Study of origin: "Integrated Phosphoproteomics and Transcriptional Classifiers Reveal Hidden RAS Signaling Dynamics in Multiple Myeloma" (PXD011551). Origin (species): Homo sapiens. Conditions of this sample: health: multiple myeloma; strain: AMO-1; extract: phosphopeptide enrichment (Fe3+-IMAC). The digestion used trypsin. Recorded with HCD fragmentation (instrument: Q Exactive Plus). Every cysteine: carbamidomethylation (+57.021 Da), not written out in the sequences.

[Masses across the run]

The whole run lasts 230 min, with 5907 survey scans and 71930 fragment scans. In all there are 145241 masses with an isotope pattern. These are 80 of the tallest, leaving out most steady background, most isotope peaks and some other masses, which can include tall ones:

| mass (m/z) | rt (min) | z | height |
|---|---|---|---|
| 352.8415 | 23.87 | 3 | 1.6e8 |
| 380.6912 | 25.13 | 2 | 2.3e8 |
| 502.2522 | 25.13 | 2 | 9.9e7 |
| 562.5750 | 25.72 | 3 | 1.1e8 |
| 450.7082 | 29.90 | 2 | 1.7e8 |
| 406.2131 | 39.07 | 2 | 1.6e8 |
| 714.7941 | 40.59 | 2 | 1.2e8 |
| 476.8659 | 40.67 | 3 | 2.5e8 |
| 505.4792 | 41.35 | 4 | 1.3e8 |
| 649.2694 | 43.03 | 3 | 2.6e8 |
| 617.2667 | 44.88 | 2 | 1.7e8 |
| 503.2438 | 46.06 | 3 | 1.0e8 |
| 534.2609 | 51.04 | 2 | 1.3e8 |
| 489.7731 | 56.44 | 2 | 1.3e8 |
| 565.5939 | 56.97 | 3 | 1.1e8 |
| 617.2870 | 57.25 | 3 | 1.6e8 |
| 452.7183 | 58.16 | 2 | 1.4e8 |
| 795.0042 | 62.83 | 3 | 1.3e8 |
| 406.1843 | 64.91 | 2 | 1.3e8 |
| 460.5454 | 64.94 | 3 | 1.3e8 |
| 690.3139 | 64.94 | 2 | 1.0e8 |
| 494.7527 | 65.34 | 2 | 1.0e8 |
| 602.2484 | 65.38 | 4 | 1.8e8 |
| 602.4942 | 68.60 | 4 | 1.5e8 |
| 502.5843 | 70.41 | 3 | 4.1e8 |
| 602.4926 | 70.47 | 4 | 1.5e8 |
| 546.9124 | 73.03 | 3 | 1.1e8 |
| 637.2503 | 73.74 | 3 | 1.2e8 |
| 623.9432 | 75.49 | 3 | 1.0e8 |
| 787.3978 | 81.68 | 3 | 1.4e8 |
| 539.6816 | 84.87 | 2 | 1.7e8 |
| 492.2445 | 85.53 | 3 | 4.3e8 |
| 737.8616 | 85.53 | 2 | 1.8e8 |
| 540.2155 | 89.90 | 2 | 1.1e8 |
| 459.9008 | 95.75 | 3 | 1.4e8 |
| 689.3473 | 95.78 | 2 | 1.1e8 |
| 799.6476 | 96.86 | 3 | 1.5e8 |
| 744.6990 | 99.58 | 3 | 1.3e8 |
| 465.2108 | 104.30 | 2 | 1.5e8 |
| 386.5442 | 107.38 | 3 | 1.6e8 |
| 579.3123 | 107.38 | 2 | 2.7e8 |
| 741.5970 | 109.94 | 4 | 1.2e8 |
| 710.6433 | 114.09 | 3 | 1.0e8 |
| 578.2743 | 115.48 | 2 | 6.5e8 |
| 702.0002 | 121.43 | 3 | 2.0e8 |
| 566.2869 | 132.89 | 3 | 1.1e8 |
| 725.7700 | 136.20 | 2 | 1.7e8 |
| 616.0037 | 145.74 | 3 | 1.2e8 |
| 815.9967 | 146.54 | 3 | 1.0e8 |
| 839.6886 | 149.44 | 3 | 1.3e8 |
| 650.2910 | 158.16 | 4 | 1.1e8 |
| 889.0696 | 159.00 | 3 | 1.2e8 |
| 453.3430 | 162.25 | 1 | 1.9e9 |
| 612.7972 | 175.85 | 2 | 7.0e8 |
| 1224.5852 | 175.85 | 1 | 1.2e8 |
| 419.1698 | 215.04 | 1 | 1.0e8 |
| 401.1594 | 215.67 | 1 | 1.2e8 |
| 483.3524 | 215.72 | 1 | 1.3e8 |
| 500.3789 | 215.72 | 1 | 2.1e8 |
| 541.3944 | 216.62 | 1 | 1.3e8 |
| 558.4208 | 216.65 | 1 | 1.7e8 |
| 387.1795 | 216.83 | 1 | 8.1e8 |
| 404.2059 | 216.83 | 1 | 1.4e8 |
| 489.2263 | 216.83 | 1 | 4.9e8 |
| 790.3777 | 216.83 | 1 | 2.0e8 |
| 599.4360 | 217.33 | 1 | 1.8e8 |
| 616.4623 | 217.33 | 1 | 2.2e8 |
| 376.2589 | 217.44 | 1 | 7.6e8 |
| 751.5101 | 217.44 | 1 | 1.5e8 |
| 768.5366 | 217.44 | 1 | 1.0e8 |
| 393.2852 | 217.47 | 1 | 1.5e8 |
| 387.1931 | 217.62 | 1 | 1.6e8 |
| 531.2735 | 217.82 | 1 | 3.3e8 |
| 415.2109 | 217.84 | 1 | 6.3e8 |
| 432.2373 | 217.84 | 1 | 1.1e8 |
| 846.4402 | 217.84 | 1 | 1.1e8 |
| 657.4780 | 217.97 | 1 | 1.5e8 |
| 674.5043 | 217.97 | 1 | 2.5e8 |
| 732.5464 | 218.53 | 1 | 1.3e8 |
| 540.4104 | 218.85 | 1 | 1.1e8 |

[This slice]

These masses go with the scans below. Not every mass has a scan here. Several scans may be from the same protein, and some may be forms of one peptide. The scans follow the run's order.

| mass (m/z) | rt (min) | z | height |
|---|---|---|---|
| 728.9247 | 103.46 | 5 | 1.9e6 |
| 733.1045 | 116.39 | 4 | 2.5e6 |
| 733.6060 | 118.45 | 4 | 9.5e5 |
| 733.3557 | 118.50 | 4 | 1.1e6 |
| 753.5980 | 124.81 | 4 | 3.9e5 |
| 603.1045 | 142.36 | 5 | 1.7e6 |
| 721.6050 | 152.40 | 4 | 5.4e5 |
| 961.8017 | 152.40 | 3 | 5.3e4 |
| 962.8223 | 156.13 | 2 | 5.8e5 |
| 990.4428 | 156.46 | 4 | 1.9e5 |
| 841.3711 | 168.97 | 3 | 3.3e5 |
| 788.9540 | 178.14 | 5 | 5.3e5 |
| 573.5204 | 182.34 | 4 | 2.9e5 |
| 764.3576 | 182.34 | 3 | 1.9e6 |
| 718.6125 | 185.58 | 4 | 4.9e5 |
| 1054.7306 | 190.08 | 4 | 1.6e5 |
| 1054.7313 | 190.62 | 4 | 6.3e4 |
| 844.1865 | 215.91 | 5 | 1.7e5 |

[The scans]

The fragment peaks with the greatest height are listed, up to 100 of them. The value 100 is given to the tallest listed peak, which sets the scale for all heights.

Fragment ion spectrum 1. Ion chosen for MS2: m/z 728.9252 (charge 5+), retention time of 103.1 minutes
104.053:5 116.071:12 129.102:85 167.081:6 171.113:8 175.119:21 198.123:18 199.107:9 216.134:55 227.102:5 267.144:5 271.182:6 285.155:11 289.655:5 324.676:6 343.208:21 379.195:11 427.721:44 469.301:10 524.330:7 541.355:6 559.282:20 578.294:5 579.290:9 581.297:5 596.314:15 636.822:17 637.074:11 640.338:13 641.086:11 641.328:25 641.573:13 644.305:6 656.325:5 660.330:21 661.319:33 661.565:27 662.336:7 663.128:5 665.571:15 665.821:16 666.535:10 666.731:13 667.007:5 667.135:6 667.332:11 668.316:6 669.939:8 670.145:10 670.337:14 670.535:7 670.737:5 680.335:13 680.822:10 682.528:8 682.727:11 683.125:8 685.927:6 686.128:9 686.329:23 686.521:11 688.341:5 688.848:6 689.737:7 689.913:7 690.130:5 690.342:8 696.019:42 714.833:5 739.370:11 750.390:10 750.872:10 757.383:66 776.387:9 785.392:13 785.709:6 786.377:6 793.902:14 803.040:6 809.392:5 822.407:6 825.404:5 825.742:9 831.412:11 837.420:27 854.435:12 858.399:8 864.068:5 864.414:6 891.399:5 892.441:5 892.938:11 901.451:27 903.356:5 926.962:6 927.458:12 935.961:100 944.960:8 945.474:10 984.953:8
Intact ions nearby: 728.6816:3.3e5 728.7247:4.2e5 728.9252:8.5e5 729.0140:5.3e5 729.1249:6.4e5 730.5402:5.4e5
Possible peptides: unknown

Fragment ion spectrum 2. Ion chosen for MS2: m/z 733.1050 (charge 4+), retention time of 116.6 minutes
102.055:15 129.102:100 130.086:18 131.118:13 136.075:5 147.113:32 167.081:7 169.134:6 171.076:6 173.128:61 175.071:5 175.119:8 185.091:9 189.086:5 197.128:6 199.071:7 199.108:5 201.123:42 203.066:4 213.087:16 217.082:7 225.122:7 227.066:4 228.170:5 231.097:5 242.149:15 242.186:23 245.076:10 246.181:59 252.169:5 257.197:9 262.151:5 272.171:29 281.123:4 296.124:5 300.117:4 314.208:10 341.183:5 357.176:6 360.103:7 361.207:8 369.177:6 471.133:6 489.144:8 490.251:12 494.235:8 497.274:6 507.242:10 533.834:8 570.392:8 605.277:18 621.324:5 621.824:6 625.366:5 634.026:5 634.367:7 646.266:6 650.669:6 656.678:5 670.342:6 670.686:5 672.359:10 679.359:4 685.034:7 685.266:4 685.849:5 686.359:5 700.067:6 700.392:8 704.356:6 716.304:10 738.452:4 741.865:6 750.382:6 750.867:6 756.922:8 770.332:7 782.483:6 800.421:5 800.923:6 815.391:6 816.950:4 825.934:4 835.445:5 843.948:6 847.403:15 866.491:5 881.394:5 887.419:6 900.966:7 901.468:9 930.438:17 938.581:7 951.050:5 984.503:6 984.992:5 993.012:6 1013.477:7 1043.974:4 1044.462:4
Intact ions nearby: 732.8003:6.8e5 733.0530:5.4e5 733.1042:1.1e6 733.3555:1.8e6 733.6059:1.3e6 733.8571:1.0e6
Possible peptides:
#1 SLLKKPDGVKESTESSNTT[Phospho]IEDEDVK	75%
#2 SLLKKPDGVKESTESSNT[Phospho]TIEDEDVK	15%
From: Calcium/calmodulin-dependent protein kinase type II subunit delta (CAMK2D, Q13557)
Peak identities (top candidate):
y1-H2O+ 129.102
a2+ 173.128
y2+ 246.181
b2+ 201.123
y1+ 147.113
y5+ 605.277
y1-NH3+ 130.086
y8-H3PO4+ 930.438
immonium E 102.055
y7+ 847.403
y4+ 490.251
y6-H2O+ 716.304
b3+ 314.208
b17++ isotope 901.468
internal-EDED 489.144
b5+ 570.392
b10++ 533.834
y3+ 361.207
b14++ 756.922
b17++ 900.966
internal-DED 360.103
b16++ 843.948
internal-PDGVK 497.274
b19-H3PO4++ 993.012
internal-PDGV 369.177
b7+ 782.483
internal-KPD 341.183
b16-NH3++ 835.445
y2-H2O+ 228.170

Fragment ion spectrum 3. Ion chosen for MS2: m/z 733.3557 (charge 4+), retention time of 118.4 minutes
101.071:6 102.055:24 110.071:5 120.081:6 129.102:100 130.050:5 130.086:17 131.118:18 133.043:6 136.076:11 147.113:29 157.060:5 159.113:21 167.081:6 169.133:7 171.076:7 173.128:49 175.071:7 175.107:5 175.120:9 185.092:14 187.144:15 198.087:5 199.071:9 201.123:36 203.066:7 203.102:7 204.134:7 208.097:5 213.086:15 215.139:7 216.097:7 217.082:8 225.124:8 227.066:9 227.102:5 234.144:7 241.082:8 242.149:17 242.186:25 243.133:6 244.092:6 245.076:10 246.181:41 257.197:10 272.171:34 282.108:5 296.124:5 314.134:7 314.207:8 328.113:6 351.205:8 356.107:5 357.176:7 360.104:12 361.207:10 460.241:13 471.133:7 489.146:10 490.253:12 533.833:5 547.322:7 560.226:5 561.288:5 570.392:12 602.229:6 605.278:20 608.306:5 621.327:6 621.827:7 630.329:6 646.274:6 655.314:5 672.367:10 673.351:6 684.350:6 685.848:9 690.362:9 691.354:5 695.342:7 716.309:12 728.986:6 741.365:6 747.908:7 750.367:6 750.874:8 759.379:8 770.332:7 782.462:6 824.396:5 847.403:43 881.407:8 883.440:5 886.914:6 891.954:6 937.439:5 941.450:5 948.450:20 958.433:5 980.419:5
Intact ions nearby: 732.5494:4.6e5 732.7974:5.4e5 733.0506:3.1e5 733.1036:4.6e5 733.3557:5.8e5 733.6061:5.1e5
Possible peptides:
#1 SLLKKPDGVKES[Phospho]TESSNTTIEDEDVK with an M+1 precursor	45%
#2 SLLKKPDGVKEST[Phospho]ESSNTTIEDEDVK with an M+1 precursor	25%
#3 SLLKKPDGVKESTES[Phospho]SNTTIEDEDVK with an M+1 precursor	15%
#4 SLLKKPDGVKESTESS[Phospho]NTTIEDEDVK with an M+1 precursor	10%
From: Calcium/calmodulin-dependent protein kinase type II subunit delta (CAMK2D, Q13557)
Peak identities (top candidate):
y1-H2O+ 129.102
a2+ 173.128
y7+ 847.403
y2+ 246.181
b2+ 201.123
y1+ 147.113
immonium E 102.055
y5+ 605.278
y8+ 948.450
y1-NH3+ 130.086
y4+ 490.253
internal-DED 360.104
b5+ 570.392
y6-H2O+ 716.309
internal-EDED 489.146
y3+ 361.207
b3+ 314.207
b14-H3PO4++ 747.908
b10++ 533.833

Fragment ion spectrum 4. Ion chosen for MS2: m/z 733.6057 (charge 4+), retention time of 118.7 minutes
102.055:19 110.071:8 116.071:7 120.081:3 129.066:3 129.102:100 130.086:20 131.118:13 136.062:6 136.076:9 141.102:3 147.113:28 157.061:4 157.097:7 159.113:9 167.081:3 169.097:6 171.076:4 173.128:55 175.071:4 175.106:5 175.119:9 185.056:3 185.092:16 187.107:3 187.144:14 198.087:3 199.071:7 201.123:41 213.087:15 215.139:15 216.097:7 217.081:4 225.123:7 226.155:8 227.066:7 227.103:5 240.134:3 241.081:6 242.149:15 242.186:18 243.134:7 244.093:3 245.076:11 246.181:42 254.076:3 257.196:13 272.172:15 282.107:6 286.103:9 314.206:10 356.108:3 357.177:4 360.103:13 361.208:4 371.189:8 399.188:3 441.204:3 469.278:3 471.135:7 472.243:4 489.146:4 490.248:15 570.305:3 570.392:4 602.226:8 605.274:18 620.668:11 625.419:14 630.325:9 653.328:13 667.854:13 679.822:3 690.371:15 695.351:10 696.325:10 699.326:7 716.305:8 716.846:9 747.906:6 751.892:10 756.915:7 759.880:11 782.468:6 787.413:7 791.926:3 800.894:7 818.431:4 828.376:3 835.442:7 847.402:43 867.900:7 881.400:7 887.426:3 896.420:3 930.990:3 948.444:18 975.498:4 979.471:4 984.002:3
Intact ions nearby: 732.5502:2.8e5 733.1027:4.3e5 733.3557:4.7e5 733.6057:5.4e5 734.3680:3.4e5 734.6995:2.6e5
Possible peptides:
#1 SLLKKPDGVKESTESS[Phospho]NTTIEDEDVK with an M+2 precursor	35%
#2 SLLKKPDGVKESTES[Phospho]SNTTIEDEDVK with an M+2 precursor	25%
#3 SLLKKPDGVKES[Phospho]TESSNTTIEDEDVK with an M+2 precursor	20%
#4 SLLKKPDGVKEST[Phospho]ESSNTTIEDEDVK with an M+2 precursor	10%
From: Calcium/calmodulin-dependent protein kinase type II subunit delta (CAMK2D, Q13557)
Peak identities (top candidate):
y1-H2O+ 129.102
a2+ 173.128
y7+ 847.402
y2+ 246.181
b2+ 201.123
y1+ 147.113
y1-NH3+ 130.086
immonium E 102.055
y5+ 605.274
y8+ 948.444
y4+ 490.248
internal-DED 360.103
b3+ 314.206
y6-H2O+ 716.305
b14++ 756.915
b7+ 782.468
b14-H2O++ 747.906
internal-EDED 489.146
y4-H2O+ 472.243
b5+ 570.392
y3+ 361.208
b15-NH3++ 791.926
internal-KKPD 469.278

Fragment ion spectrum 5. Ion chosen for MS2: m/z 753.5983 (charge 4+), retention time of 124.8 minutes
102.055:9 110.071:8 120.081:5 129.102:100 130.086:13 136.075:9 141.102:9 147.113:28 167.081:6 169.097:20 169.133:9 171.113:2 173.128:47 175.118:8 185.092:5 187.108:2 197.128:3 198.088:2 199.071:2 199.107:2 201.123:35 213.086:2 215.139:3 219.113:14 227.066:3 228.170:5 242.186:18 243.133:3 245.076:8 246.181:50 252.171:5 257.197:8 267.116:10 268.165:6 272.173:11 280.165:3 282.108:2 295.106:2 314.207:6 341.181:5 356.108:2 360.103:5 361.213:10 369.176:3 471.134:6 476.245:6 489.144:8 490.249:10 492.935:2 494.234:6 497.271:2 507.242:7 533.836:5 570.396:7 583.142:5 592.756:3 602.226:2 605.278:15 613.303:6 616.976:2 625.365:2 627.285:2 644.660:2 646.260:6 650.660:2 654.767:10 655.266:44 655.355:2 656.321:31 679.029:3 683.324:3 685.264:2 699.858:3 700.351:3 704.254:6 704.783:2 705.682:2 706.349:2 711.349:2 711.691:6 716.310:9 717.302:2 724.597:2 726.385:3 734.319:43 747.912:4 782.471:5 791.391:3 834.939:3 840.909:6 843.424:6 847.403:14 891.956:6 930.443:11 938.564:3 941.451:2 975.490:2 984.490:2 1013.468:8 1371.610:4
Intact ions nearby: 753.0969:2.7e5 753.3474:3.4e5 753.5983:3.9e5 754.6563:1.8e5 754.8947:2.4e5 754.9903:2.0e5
Possible peptides:
#1 SLLKKPDGVKES[Phospho]TESSNTT[Phospho]IEDEDVK with an M+2 precursor	30%
#2 SLLKKPDGVKES[Phospho]TESSNT[Phospho]TIEDEDVK with an M+2 precursor	15%
#3 SLLKKPDGVKEST[Phospho]ESSNTT[Phospho]IEDEDVK with an M+2 precursor	15%
#4 SLLKKPDGVKEST[Phospho]ESSNT[Phospho]TIEDEDVK with an M+2 precursor	10%
From: Calcium/calmodulin-dependent protein kinase type II subunit delta (CAMK2D, Q13557), if the peptide is right
Peak identities (top candidate):
y1-H2O+ 129.102
y2+ 246.181
a2+ 173.128
y6+ 734.319
b2+ 201.123
y1+ 147.113
y5+ 605.278
y7+ 847.403
y1-NH3+ 130.086
y8-H3PO4+ 930.443
y4+ 490.249
y6-H2O+ 716.310
immonium E 102.055
internal-EDED 489.144
b5+ 570.396
b17-H3PO4++ 891.956
b3+ 314.207
b7+ 782.471
y2-H2O+ 228.170
internal-DED 360.103
b10++ 533.836
internal-KPD 341.181
b14-H3PO4++ 747.912
internal-PDGV 369.176
b9+ 938.564
b16-H3PO4++ 834.939
internal-PDGVK 497.271

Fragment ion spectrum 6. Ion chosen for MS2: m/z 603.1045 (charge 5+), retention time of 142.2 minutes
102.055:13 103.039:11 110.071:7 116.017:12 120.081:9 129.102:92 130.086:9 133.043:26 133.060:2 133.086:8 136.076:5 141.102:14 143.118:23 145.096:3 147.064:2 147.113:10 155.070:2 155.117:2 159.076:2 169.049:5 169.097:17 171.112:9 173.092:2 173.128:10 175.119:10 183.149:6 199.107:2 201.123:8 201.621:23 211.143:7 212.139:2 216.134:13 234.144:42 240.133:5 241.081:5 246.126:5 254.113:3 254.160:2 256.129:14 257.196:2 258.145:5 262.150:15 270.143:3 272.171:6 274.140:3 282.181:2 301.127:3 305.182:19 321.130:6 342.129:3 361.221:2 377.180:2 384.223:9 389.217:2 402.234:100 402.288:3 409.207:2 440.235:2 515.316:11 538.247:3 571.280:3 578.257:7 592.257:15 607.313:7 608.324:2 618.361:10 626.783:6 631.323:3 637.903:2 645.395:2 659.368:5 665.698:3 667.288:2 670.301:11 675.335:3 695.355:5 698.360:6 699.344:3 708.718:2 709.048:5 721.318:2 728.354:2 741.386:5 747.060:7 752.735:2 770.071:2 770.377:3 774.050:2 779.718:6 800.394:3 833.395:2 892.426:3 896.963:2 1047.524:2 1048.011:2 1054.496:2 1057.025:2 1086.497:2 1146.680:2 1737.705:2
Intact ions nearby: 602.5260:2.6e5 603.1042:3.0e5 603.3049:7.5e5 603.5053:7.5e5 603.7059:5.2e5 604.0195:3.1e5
Possible peptides:
#1 KTAFGIISTVKKPRPS[Phospho]EGDEDCLPASK	80%
#2 KTAFGIIS[Phospho]TVKKPRPSEGDEDCLPASK	5%
From: Ribonuclease P protein subunit p30 (RPP30, P78346)
Peak identities (top candidate):
y4+ 402.234
y1-H2O+ 129.102
y2+ 234.144
immonium C(cam) 133.043
y4++ 201.621
y3+ 305.182
internal-PAS 256.129
y2-H2O+ 216.134
immonium E 102.055
y5+ 515.316
b6+ 618.361
y1+ 147.113
y1-NH3+ 130.086
immonium F 120.081
y4-H2O+ 384.223
b19+++ 698.360
b21+++ 779.718
b20+++ 741.386
b2-H2O+ 212.139
internal-TAFG 377.180
internal-LPA 282.181
b11+ 1146.680
internal-AFGI 389.217
b12++ 637.903
y15+ 1737.705

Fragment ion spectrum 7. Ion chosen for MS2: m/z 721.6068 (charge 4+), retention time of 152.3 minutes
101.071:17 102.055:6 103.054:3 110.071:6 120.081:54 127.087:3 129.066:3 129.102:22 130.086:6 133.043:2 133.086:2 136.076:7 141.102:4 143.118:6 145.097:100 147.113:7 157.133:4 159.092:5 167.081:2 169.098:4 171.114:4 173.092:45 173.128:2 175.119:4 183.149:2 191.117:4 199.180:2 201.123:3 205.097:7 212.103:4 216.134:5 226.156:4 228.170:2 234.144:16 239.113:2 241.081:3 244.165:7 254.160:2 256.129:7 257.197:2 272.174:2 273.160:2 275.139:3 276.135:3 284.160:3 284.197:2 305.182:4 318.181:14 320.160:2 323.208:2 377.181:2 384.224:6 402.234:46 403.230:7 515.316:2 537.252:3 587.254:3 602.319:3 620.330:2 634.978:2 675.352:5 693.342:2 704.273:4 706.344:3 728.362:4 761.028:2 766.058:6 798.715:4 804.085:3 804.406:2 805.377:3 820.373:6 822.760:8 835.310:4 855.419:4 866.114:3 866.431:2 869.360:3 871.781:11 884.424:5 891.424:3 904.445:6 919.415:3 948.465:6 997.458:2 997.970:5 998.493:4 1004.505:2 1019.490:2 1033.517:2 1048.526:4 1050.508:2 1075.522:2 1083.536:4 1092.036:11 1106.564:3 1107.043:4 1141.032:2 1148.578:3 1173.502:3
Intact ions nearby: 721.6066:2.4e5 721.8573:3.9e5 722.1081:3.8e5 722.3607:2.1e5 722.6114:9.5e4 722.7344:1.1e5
Possible peptides:
#1 TAFGIISTVKKPRPS[Phospho]EGDEDCLPASK	99%
From: Ribonuclease P protein subunit p30 (RPP30, P78346)
Peak identities:
a2+ 145.097
immonium F 120.081
y4+ 402.234
b2+ 173.092
y1-H2O+ 129.102
y2+ 234.144
internal-FGI 318.181
y20-H3PO4++ 1092.036
y1+ 147.113
internal-PAS 256.129
internal-FG 205.097
y4-H2O+ 384.224
y15-H3PO4++ 820.373
y17-H3PO4++ 948.465
y1-NH3+ 130.086
y24+++ 904.445
immonium E 102.055
internal-GI-CO 143.118
y2-H2O+ 216.134
y16-H3PO4++ 884.424
y6+ 675.352
internal-PA 169.098
y21+++ 798.715
internal-PRPS[Phospho]EG 704.273
y23+++ 855.419
internal-GI 171.114
y3+ 305.182
y19-H3PO4++ 1048.526
internal-KP 226.156
internal-PA-CO 141.102
y15++ 869.360
y21-H3PO4++ 1148.578
y8+ 919.415
internal-IS 201.123
internal-AFG 276.135
internal-IS-CO 173.128
internal-PR 254.160
y20++ 1141.032
internal-GII 284.197
y5+ 515.316
immonium C(cam) 133.043
internal-VK 228.170
y17++ 997.458
b3+ 320.160
b4+ 377.181
internal-KK 257.197
y20+++ 761.028

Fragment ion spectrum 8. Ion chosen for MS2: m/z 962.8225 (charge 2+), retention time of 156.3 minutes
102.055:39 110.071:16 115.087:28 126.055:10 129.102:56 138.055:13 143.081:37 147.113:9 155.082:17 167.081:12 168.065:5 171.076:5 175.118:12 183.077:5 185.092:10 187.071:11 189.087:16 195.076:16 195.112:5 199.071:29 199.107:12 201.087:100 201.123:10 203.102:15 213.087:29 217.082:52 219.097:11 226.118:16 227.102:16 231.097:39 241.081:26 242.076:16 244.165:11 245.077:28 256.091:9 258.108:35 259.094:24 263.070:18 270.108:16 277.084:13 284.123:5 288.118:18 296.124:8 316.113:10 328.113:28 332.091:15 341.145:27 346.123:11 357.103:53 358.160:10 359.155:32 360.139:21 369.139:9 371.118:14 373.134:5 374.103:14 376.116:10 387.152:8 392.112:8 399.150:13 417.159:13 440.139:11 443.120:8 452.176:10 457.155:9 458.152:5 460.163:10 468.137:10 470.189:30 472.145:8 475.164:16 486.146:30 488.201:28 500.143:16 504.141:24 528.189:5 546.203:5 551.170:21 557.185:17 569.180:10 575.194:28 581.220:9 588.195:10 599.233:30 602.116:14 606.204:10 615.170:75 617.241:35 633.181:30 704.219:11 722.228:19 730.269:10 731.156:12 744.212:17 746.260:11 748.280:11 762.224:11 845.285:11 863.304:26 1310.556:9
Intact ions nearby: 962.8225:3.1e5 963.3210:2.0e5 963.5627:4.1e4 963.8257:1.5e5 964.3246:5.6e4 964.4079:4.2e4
Possible peptides:
#1 AADTEEMDIEM[Oxidation]DS[Phospho]GDEA	99%
From: Methyl-CpG-binding domain protein 2 (MBD2, Q9UBB5)
Peak identities:
y2-H2O+ 201.087
immonium E 102.055
b2+ 143.081
b3+ 258.108
b6+ 617.241
b4+ 359.155
b6-H2O+ 599.233
b5-H2O+ 470.189
internal-DTE-H2O 328.113
y6-H3PO4+ 575.194
a2+ 115.087
b5+ 488.201
b4-H2O+ 341.145
b8+ 863.304
internal-TEE 360.139
y7-H3PO4+ 722.228
internal-ADT 288.118
internal-DTEE 475.164
internal-ADT-H2O 270.108
internal-EM[Oxidation]D-H2O 374.103
internal-ADTE 417.159
b7+ 748.280
internal-DTE 346.123
y2+ 219.097
y5-H3PO4+ 460.163
internal-DIE 358.160
y3-H2O+ 316.113
b7-H2O+ 730.269
internal-EMD 376.116
internal-EM[Oxidation]D 392.112
y4-H2O+ 373.134

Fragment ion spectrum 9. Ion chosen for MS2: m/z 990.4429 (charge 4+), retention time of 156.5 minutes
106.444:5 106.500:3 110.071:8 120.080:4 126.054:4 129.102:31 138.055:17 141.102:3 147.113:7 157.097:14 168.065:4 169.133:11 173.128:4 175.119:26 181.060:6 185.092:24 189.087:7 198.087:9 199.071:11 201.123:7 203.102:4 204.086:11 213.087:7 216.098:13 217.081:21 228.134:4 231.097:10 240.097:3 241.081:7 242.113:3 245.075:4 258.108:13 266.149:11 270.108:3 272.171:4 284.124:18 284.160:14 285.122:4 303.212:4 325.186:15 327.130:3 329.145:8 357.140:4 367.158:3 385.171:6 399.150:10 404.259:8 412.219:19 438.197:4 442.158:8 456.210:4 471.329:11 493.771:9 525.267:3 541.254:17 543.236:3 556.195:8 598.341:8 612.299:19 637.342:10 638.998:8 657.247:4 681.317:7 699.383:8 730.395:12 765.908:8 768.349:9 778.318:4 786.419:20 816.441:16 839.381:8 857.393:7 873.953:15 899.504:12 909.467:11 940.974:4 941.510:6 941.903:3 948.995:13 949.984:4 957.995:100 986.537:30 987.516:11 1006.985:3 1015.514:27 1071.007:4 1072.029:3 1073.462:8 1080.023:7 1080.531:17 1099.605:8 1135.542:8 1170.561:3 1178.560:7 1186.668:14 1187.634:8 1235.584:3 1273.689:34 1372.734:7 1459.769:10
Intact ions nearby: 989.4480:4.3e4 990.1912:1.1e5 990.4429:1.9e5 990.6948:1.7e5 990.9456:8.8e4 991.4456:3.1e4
Possible peptides:
#1 SPVQEASSATDTDTNS[Phospho]QEDPADTASVSSLSLSTGHTKR with an M+1 precursor	80%
#2 SPVQEASSATDTDT[Phospho]NSQEDPADTASVSSLSLSTGHTKR with an M+1 precursor	5%
#3 SPVQEASSATDT[Phospho]DTNSQEDPADTASVSSLSLSTGHTKR with an M+1 precursor	5%
From: Protein FAM91A1 (FAM91A1, Q658Y4)
Peak identities (top candidate):
y19++ 957.995
y12+ 1273.689
y9+ 986.537
y20++ 1015.514
y1+ 175.119
b2+ 185.092
internal-TD 217.081
y7+ 786.419
b6+ 612.299
b4+ 412.219
internal-DPA 284.124
y21++ isotope 1080.531
b5+ 541.254
y16++ 816.441
y17++ 873.953
internal-PVQ 325.186
a2+ 157.097
b3+ 284.160
y11+ 1186.668
internal-TN 216.098
y19-H2O++ 948.995
internal-QE 258.108
y14++ 730.395
y8+ 899.504
y18++ 909.467
internal-TD-H2O 199.071
b3-H2O+ 266.149
y12++ 637.342
y14+ 1459.769
internal-DPAD 399.150
internal-TN-H2O 198.087
b8-H2O+ 768.349
y9++ 493.771
immonium H 110.071
internal-QEA 329.145
y6+ 699.383
y19+++ 638.998
y3+ 404.259
y10+ 1099.605
y5+ 598.341
b11+ 1073.462
b9-H2O+ 839.381
y15++ 765.908
y22-NH3++ 1135.542
internal-DP 213.087
y13+ 1372.734
internal-ST 189.087
y23-H3PO4++ 1178.560
b7-H2O+ 681.317
internal-SL 201.123
y21++ 1080.023
b9+ 857.393
internal-PADT 385.171
y2+ 303.212
y21-H2O++ 1071.007
internal-ED 245.075
internal-SL-CO 173.128
internal-VQ 228.134
internal-PADTA 456.210
internal-PADTAS 543.236
internal-QE-H2O 240.097
y24-H3PO4++ 1235.584
internal-PVQEA 525.267
y20-NH3++ 1006.985

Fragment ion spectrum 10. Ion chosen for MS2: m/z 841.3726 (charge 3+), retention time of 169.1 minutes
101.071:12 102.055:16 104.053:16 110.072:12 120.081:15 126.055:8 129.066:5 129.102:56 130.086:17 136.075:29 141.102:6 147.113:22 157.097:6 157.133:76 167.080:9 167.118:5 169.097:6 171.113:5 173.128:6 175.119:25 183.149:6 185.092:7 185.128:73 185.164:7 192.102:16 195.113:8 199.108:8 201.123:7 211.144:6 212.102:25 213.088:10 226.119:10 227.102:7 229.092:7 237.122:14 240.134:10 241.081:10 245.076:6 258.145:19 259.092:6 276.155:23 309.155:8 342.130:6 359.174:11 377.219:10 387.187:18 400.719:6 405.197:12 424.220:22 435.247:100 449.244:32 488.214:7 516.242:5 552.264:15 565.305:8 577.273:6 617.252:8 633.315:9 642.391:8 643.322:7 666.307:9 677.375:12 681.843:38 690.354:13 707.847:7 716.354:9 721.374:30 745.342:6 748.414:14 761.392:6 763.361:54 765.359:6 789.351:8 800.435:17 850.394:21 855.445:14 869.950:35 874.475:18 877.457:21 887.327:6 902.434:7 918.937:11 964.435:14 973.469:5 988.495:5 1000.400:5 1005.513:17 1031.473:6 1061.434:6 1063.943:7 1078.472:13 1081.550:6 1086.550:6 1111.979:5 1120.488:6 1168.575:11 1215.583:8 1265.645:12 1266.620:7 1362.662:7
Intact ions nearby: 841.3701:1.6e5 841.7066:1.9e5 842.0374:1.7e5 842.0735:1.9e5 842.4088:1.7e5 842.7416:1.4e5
Possible peptides:
#1 LALSTRYS[Phospho]PDEMNNSPNFEEK	98%
From: Genetic suppressor element 1 (GSE1, Q14687)
Peak identities:
a2+ 157.133
b2+ 185.128
y1-H2O+ 129.102
y6+ 763.361
immonium Y 136.075
y2+ 276.155
y1+ 147.113
y7+ 850.394
y2-H2O+ 258.145
b8-H3PO4+ 874.475
y3-H2O+ 387.187
y1-NH3+ 130.086
immonium M 104.053
immonium E 102.055
immonium F 120.081
y4+ 552.264
y8+ 964.435
y9+ 1078.472
y3+ 405.197
y5+ 666.307
b6+ 642.391
internal-PNFEE 617.252
internal-PNFE 488.214
y19-H3PO4++ 1120.488
internal-PDE 342.130
b10-H3PO4+ 1086.550
b2-H2O+ 167.118

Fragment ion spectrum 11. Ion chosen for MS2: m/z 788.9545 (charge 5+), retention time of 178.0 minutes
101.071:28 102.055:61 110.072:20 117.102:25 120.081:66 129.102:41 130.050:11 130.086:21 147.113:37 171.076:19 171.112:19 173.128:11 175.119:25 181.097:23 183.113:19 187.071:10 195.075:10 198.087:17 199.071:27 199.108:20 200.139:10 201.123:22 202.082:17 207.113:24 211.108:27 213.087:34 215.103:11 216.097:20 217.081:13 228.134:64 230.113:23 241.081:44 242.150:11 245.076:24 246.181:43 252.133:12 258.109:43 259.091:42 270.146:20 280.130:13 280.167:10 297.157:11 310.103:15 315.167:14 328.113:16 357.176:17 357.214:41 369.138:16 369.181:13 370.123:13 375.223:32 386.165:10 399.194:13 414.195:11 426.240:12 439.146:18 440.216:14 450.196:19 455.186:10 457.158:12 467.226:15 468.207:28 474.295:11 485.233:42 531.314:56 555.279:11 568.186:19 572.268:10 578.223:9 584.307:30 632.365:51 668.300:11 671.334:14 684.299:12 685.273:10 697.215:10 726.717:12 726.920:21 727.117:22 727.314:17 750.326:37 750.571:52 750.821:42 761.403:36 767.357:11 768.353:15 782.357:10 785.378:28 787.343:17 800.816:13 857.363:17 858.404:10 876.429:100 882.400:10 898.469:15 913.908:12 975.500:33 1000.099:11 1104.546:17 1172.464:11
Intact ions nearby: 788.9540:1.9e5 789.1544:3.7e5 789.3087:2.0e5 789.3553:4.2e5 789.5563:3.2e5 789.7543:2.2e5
Possible peptides:
#1 VQGEAVSNIQENTQT[Phospho]PTVQEESEEEEVDETGVEVK	55%
#2 VQGEAVSNIQENTQTPTVQEES[Phospho]EEEEVDETGVEVK	15%
#3 VQGEAVSNIQENT[Phospho]QTPTVQEESEEEEVDETGVEVK	15%
#4 VQGEAVSNIQENTQTPT[Phospho]VQEESEEEEVDETGVEVK	10%
From: Nascent polypeptide-associated complex subunit alpha (NACA, Q13765)
Peak identities (top candidate):
y8+ 876.429
b2+ 228.134
immonium E 102.055
y5+ 531.314
y6+ 632.365
internal-GEA 258.109
y2+ 246.181
b5+ 485.233
y3-H2O+ 357.214
y1-H2O+ 129.102
y1+ 147.113
y7+ 761.403
y9+ 975.500
y3+ 375.223
b6+ 584.307
immonium Q 101.071
b5-NH3+ 468.207
b8+ 785.378
b2-NH3+ 211.108
y1-NH3+ 130.086
internal-VQE 357.176
y10+ 1104.546
b8-NH3+ 768.353
b9+ 898.469
b5-H2O+ 467.226
b7+ 671.334
internal-SNI 315.167
b4+ 414.195
internal-SNI-H2O 297.157
internal-PTVQE 555.279
y4+ 474.295
internal-QGEA 386.165
a2+ 200.139

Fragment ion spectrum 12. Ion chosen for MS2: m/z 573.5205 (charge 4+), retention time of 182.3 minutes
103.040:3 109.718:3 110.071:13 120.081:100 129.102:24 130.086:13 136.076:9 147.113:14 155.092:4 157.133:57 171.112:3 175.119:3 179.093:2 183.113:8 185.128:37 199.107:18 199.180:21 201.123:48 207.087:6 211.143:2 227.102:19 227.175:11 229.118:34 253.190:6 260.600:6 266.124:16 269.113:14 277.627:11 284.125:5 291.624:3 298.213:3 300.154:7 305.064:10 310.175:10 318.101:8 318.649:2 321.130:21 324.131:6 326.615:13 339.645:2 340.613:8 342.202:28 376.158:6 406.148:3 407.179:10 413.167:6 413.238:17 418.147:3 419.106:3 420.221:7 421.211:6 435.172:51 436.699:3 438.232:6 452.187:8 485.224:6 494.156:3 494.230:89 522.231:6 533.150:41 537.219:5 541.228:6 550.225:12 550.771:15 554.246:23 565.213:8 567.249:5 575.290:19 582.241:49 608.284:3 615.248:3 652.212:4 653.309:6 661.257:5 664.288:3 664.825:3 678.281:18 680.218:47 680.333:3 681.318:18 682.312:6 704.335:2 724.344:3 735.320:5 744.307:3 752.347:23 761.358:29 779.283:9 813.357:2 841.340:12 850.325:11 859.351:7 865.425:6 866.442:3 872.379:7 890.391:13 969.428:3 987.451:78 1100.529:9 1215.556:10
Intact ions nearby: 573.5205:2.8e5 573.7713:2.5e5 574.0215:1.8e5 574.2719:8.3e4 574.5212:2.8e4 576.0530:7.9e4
Possible peptides:
#1 S[Phospho]HNNFVAILDLPEGEHQYK	99%
From: 5'-AMP-activated protein kinase subunit beta-1 (PRKAB1, Q9Y478)
Peak identities:
immonium F 120.081
y8++ 494.230
y8+ 987.451
internal-AI-CO 157.133
b4-H3PO4+ 435.172
b5-H3PO4+ 582.241
internal-LD-CO 201.123
b5+ 680.218
b4+ 533.150
internal-AI 185.128
internal-LD 229.118
y6+ 761.358
internal-ILD 342.202
y1-H2O+ 129.102
b7-H3PO4+ 752.347
internal-IL-CO 199.180
b3-H3PO4+ 321.130
y4+ 575.290
internal-PE 227.102
internal-PEGEHQ 678.281
internal-PE-CO 199.107
internal-AILD 413.238
internal-HQ 266.124
y9++ 550.771
y1+ 147.113
immonium H 110.071
y7+ 890.391
y1-NH3+ 130.086
internal-PEGEH 550.225
b7+ 850.325
internal-IL 227.175
b2+ 305.064
y2+ 310.175
y10+ 1215.556
immonium Y 136.076
b6+ 779.283
y9+ 1100.529
internal-GEHQ 452.187
b5++ 340.613
y7-H2O+ 872.379
y3-H2O+ 420.221
y3+ 438.232
y8-H2O++ 485.224
b8-H3PO4+ 865.425
internal-PEGE 413.167
y3-NH3+ 421.211
internal-NNF 376.158
b2-H3PO4+ 207.087
internal-GEH 324.131
internal-PEG 284.125
b5-H3PO4++ 291.624
y11++ 664.825
y10++ 608.284
b3+ 419.106
internal-VA 171.112
internal-AIL 298.213
y7-H2O++ 436.699
y5+ 704.335
internal-LP 211.143

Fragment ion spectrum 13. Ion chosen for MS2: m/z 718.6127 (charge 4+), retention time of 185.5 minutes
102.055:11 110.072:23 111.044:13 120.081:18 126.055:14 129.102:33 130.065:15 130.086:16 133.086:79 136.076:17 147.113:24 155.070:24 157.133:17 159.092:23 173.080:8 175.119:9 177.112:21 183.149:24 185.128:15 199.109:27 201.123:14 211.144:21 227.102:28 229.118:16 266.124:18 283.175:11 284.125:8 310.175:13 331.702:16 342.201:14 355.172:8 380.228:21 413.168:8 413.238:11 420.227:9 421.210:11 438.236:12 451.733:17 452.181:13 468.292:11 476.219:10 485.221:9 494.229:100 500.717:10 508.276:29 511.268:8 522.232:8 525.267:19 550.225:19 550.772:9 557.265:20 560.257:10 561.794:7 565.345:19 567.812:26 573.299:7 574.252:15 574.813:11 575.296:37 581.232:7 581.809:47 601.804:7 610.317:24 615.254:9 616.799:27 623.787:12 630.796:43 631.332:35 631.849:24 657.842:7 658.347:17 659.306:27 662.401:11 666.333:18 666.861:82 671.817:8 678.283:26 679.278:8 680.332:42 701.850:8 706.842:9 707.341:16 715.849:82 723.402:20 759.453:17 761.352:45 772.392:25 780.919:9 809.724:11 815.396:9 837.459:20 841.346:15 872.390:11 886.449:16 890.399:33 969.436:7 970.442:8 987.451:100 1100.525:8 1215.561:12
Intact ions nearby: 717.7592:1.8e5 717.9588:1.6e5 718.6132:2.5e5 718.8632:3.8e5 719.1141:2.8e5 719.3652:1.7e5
Relative to scan 12, this peptide measures about 580.37 Da heavier. Shared peaks include that scan's y3+, y4+, y6+, y7+, y8+, y8++, y9++ and y10+. Moved by the same mass, divided by the ion's charge: scan 12's b5++ to 630.796 (b10++ here).
Possible peptides:
#1 LPLTRS[Phospho]HNNFVAILDLPEGEHQYK	70%
#2 LPLT[Phospho]RSHNNFVAILDLPEGEHQYK	30%
From: 5'-AMP-activated protein kinase subunit beta-1 (PRKAB1, Q9Y478)
Peak identities (top candidate):
y8++ 494.229
y8+ 987.451
b12++ 715.849
b12-H3PO4++ 666.861
b10-H3PO4++ 581.809
y6+ 761.352
b10++ 630.796
b11++ 680.332
y4+ 575.296
y7+ 890.399
y1-H2O+ 129.102
b9-H3PO4++ 508.276
internal-PE 227.102
internal-PE-CO 199.109
internal-PEGEHQ 678.283
b13++ 772.392
y1+ 147.113
a2+ 183.149
immonium H 110.072
b2+ 211.144
b15-H3PO4++ 837.459
b9++ 557.265
b13-H3PO4++ 723.402
internal-PEGEH 550.225
immonium F 120.081
internal-HQ 266.124
internal-AI-CO 157.133
immonium Y 136.076
b15++ 886.449
y1-NH3+ 130.086
b12-NH3++ 707.341
internal-LD 229.118
internal-AI 185.128
internal-ILD 342.201
internal-LD-CO 201.123
y2+ 310.175
y10+ 1215.561
y3+ 438.236
internal-PLTR 468.292
y3-NH3+ 421.210
internal-AILD 413.238
y7-H2O+ 872.390
immonium E 102.055
y8-H2O++ 485.221
b12-H2O++ 706.842
y9++ 550.772
y3-H2O+ 420.227
y8-H2O+ isotope 970.442
internal-PEGE 413.168
b11-NH3++ 671.817
internal-PEG 284.125
y8-H2O+ 969.436

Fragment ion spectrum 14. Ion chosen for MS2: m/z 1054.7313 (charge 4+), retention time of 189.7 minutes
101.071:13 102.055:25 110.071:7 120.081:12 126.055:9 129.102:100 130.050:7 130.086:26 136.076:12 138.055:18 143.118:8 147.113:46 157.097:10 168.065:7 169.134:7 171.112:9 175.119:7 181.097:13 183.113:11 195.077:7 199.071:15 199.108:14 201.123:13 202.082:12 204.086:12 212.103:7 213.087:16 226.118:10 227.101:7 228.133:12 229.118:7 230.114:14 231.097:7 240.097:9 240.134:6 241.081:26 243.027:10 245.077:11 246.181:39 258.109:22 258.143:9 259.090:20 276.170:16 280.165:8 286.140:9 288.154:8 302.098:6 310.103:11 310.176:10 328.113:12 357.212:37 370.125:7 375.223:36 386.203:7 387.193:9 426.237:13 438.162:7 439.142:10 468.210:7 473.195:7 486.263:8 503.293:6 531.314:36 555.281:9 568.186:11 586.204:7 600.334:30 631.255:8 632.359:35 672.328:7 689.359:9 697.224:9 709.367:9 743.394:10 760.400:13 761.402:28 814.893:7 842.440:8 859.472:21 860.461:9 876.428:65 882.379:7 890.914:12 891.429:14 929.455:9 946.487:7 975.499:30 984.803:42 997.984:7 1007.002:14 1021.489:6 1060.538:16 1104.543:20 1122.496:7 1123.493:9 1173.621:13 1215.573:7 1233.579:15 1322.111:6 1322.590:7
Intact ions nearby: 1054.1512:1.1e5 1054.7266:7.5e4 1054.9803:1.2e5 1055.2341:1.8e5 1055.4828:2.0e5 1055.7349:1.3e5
Possible peptides:
#1 FKVQGEAVSNIQENTQT[Phospho]PTVQEESEEEEVDETGVEVK	40%
#2 FKVQGEAVSNIQENTQTPTVQEES[Phospho]EEEEVDETGVEVK	30%
#3 FKVQGEAVSNIQENTQTPT[Phospho]VQEESEEEEVDETGVEVK	15%
#4 FKVQGEAVSNIQENT[Phospho]QTPTVQEESEEEEVDETGVEVK	10%
From: Nascent polypeptide-associated complex subunit alpha (NACA, Q13765)
Peak identities (top candidate):
y1-H2O+ 129.102
y8+ 876.428
y1+ 147.113
y2+ 246.181
y3-H2O+ 357.212
y3+ 375.223
y5+ 531.314
y6+ 632.359
y9+ 975.499
y7+ 761.402
y1-NH3+ 130.086
internal-EE-H2O 241.081
immonium E 102.055
internal-QE 258.109
b8+ 859.472
y10+ 1104.543
internal-EE 259.090
b2+ 276.170
internal-ET-H2O 213.087
b10+ 1060.538
y11+ 1233.579
internal-PT 199.108
internal-TQ 230.114
b11+ 1173.621
internal-PTVQ 426.237
internal-TV 201.123
internal-PT-H2O 181.097
immonium Q 101.071
b7+ 760.400
internal-SN 202.082
immonium F 120.081
internal-VQ 228.133
internal-TV-H2O 183.113
internal-DE 245.077
y7-H2O+ 743.394
internal-GV 157.097
internal-AV 171.112
internal-GVE 286.140
internal-AVS 258.143
b6+ 689.359
internal-QE-H2O 240.097
b8-NH3+ 842.440
internal-AV-CO 143.118
b9+ 946.487
y11-H2O+ 1215.573
internal-ET 231.097
y20-H2O++ 1122.496
internal-EV 229.118
b15-NH3++ 814.893
internal-QENT 473.195
internal-TQ-H2O 212.103
b6-NH3+ 672.328
b4+ 503.293
internal-AVS-H2O 240.134

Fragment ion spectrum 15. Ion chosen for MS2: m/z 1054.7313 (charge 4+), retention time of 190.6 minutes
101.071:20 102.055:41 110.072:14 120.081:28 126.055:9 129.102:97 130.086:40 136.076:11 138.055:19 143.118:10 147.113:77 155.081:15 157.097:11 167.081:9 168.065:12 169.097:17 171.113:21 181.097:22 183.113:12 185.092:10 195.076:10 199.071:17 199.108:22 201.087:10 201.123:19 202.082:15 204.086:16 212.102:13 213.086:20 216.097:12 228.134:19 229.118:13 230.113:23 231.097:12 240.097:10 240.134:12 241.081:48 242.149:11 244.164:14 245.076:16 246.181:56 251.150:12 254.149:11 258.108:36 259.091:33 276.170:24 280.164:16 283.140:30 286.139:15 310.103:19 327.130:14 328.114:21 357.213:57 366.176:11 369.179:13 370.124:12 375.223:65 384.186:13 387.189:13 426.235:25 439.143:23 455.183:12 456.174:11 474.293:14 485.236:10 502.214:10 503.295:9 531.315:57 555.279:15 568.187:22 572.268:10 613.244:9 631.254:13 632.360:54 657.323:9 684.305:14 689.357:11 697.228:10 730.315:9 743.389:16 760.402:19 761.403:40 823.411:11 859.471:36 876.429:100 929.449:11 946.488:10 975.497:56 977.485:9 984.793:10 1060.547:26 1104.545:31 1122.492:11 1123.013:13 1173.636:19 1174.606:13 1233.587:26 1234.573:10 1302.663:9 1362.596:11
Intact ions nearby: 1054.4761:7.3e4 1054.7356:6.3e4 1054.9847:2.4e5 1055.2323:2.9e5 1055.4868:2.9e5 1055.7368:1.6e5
Possible peptides:
#1 FKVQGEAVSNIQENTQT[Phospho]PTVQEESEEEEVDETGVEVK	60%
#2 FKVQGEAVSNIQENTQTPTVQEES[Phospho]EEEEVDETGVEVK	20%
#3 FKVQGEAVSNIQENTQTPT[Phospho]VQEESEEEEVDETGVEVK	10%
#4 FKVQGEAVSNIQENT[Phospho]QTPTVQEESEEEEVDETGVEVK	5%
From: Nascent polypeptide-associated complex subunit alpha (NACA, Q13765)
Peak identities (top candidate):
y8+ 876.429
y1-H2O+ 129.102
y1+ 147.113
y3+ 375.223
y5+ 531.315
y3-H2O+ 357.213
y9+ 975.497
y2+ 246.181
y6+ 632.360
internal-EE-H2O 241.081
immonium E 102.055
y1-NH3+ 130.086
y7+ 761.403
b8+ 859.471
internal-QE 258.108
internal-EE 259.091
y10+ 1104.545
immonium F 120.081
y11+ 1233.587
b10+ 1060.547
internal-PTVQ 426.235
b2+ 276.170
internal-TQ 230.113
internal-PT 199.108
internal-PT-H2O 181.097
internal-AV 171.113
immonium Q 101.071
internal-ET-H2O 213.086
b11+ 1173.636
internal-TV 201.123
b7+ 760.402
internal-VQ 228.134
internal-DE 245.076
y7-H2O+ 743.389
internal-PTVQE 555.279
internal-SN 202.082
internal-GVE 286.139
y4+ 474.293
y20-NH3++ 1123.013
internal-TQ-H2O 212.102
internal-EV 229.118
internal-EAVS 387.189
internal-TV-H2O 183.113
internal-ET 231.097
internal-NT 216.097
internal-GV 157.097
y20-H2O++ 1122.492
internal-IQ 242.149
b6+ 689.357
b15++ 823.411
b9+ 946.488
internal-AV-CO 143.118
internal-NIQE 485.236
internal-EA 201.087
internal-QE-H2O 240.097
b4+ 503.295
b18-H3PO4++ 977.485

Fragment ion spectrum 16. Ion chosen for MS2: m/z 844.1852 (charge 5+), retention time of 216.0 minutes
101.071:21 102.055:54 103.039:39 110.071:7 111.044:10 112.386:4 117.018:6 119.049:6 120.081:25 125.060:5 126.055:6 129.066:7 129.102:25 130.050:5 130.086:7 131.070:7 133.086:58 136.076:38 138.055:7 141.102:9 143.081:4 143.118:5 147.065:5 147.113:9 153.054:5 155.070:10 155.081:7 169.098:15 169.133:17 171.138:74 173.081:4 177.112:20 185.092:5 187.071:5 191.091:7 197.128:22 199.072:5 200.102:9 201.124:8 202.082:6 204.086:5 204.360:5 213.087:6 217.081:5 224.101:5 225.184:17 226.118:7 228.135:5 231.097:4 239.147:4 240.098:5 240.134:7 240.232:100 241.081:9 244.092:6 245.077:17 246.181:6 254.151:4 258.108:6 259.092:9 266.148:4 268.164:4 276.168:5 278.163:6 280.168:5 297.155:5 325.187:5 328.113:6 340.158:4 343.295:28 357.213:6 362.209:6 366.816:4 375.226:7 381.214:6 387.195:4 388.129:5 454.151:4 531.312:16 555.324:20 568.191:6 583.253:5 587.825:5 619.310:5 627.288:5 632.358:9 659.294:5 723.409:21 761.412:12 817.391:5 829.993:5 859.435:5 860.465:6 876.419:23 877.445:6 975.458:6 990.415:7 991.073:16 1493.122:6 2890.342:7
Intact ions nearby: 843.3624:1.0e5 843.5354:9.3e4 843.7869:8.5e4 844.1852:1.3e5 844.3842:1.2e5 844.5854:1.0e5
Possible peptides:
#1 FKVQGEAVS[Phospho]NIQENTQTPTVQEESEEEEVDETGVEVK with an M+1 precursor	45%
#2 FKVQGEAVS[Phospho]NIQEN[Deamidated]TQTPTVQEESEEEEVDETGVEVK	15%
#3 FKVQGEAVS[Phospho]N[Deamidated]IQENTQTPTVQEESEEEEVDETGVEVK	5%
#4 FKVQGEAVSNIQENTQT[Phospho]PTVQEESEEEEVDETGVEVK with an M+1 precursor	5%
From: Nascent polypeptide-associated complex subunit alpha (NACA, Q13765), if the peptide is right
Peak identities (top candidate):
immonium E 102.055
immonium F 120.081
y1-H2O+ 129.102
y8+ 876.419
immonium Q 101.071
y5+ 531.312
y7+ 761.412
y6+ 632.358
y1+ 147.113
y1-NH3+ 130.086
y3+ 375.226
y2+ 246.181
y3-H2O+ 357.213
b11++ 627.288
b2+ 276.168

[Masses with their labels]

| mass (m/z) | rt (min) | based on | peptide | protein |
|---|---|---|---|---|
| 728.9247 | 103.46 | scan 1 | unknown | - |
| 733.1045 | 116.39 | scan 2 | SLLKKPDGVKESTESSNTT[Phospho]IEDEDVK (site uncertain) | CAMK2D |
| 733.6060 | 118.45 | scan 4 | SLLKKPDGVKESTESS[Phospho]NTTIEDEDVK with an M+2 precursor (site uncertain) | CAMK2D |
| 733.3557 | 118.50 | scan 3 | SLLKKPDGVKES[Phospho]TESSNTTIEDEDVK with an M+1 precursor (site uncertain) | CAMK2D |
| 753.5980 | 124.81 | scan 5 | SLLKKPDGVKES[Phospho]TESSNTT[Phospho]IEDEDVK with an M+2 precursor (only a guess) | CAMK2D, if the peptide is right |
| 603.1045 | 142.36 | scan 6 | KTAFGIISTVKKPRPS[Phospho]EGDEDCLPASK (site uncertain) | RPP30 |
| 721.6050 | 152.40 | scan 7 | TAFGIISTVKKPRPS[Phospho]EGDEDCLPASK | RPP30 |
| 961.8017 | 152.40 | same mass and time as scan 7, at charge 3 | TAFGIISTVKKPRPS[Phospho]EGDEDCLPASK | RPP30 |
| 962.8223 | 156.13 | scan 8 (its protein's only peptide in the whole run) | AADTEEMDIEM[Oxidation]DS[Phospho]GDEA | MBD2 (rests on one peptide) |
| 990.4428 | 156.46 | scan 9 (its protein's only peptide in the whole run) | SPVQEASSATDTDTNS[Phospho]QEDPADTASVSSLSLSTGHTKR with an M+1 precursor (site uncertain) | FAM91A1 (rests on one peptide) |
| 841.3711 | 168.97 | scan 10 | LALSTRYS[Phospho]PDEMNNSPNFEEK | GSE1 |
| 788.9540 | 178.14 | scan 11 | VQGEAVSNIQENTQT[Phospho]PTVQEESEEEEVDETGVEVK (site uncertain) | NACA |
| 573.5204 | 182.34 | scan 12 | S[Phospho]HNNFVAILDLPEGEHQYK | PRKAB1 |
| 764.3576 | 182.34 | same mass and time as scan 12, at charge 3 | S[Phospho]HNNFVAILDLPEGEHQYK | PRKAB1 |
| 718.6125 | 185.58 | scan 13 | LPLTRS[Phospho]HNNFVAILDLPEGEHQYK (site uncertain) | PRKAB1 |
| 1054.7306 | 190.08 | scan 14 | FKVQGEAVSNIQENTQT[Phospho]PTVQEESEEEEVDETGVEVK (site uncertain) | NACA |
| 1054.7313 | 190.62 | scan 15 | FKVQGEAVSNIQENTQT[Phospho]PTVQEESEEEEVDETGVEVK (site uncertain) | NACA |
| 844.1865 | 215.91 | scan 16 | FKVQGEAVS[Phospho]NIQENTQTPTVQEESEEEEVDETGVEVK with an M+1 precursor (only a guess) | NACA, if the peptide is right |

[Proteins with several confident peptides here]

- Scans 6 and 7: 2 peptides of Ribonuclease P protein subunit p30 (RPP30, P78346). These scans cover residues 236-262 of its 268 residues.
- Scans 11, 14 and 15: 2 peptides of Nascent polypeptide-associated complex subunit alpha (NACA, Q13765). These scans cover residues 143-179 of its 215 residues. Scan 16 may belong here too.
- Scans 12 and 13: 2 peptides of 5'-AMP-activated protein kinase subunit beta-1 (PRKAB1, Q9Y478). These scans cover residues 103-126 of its 270 residues.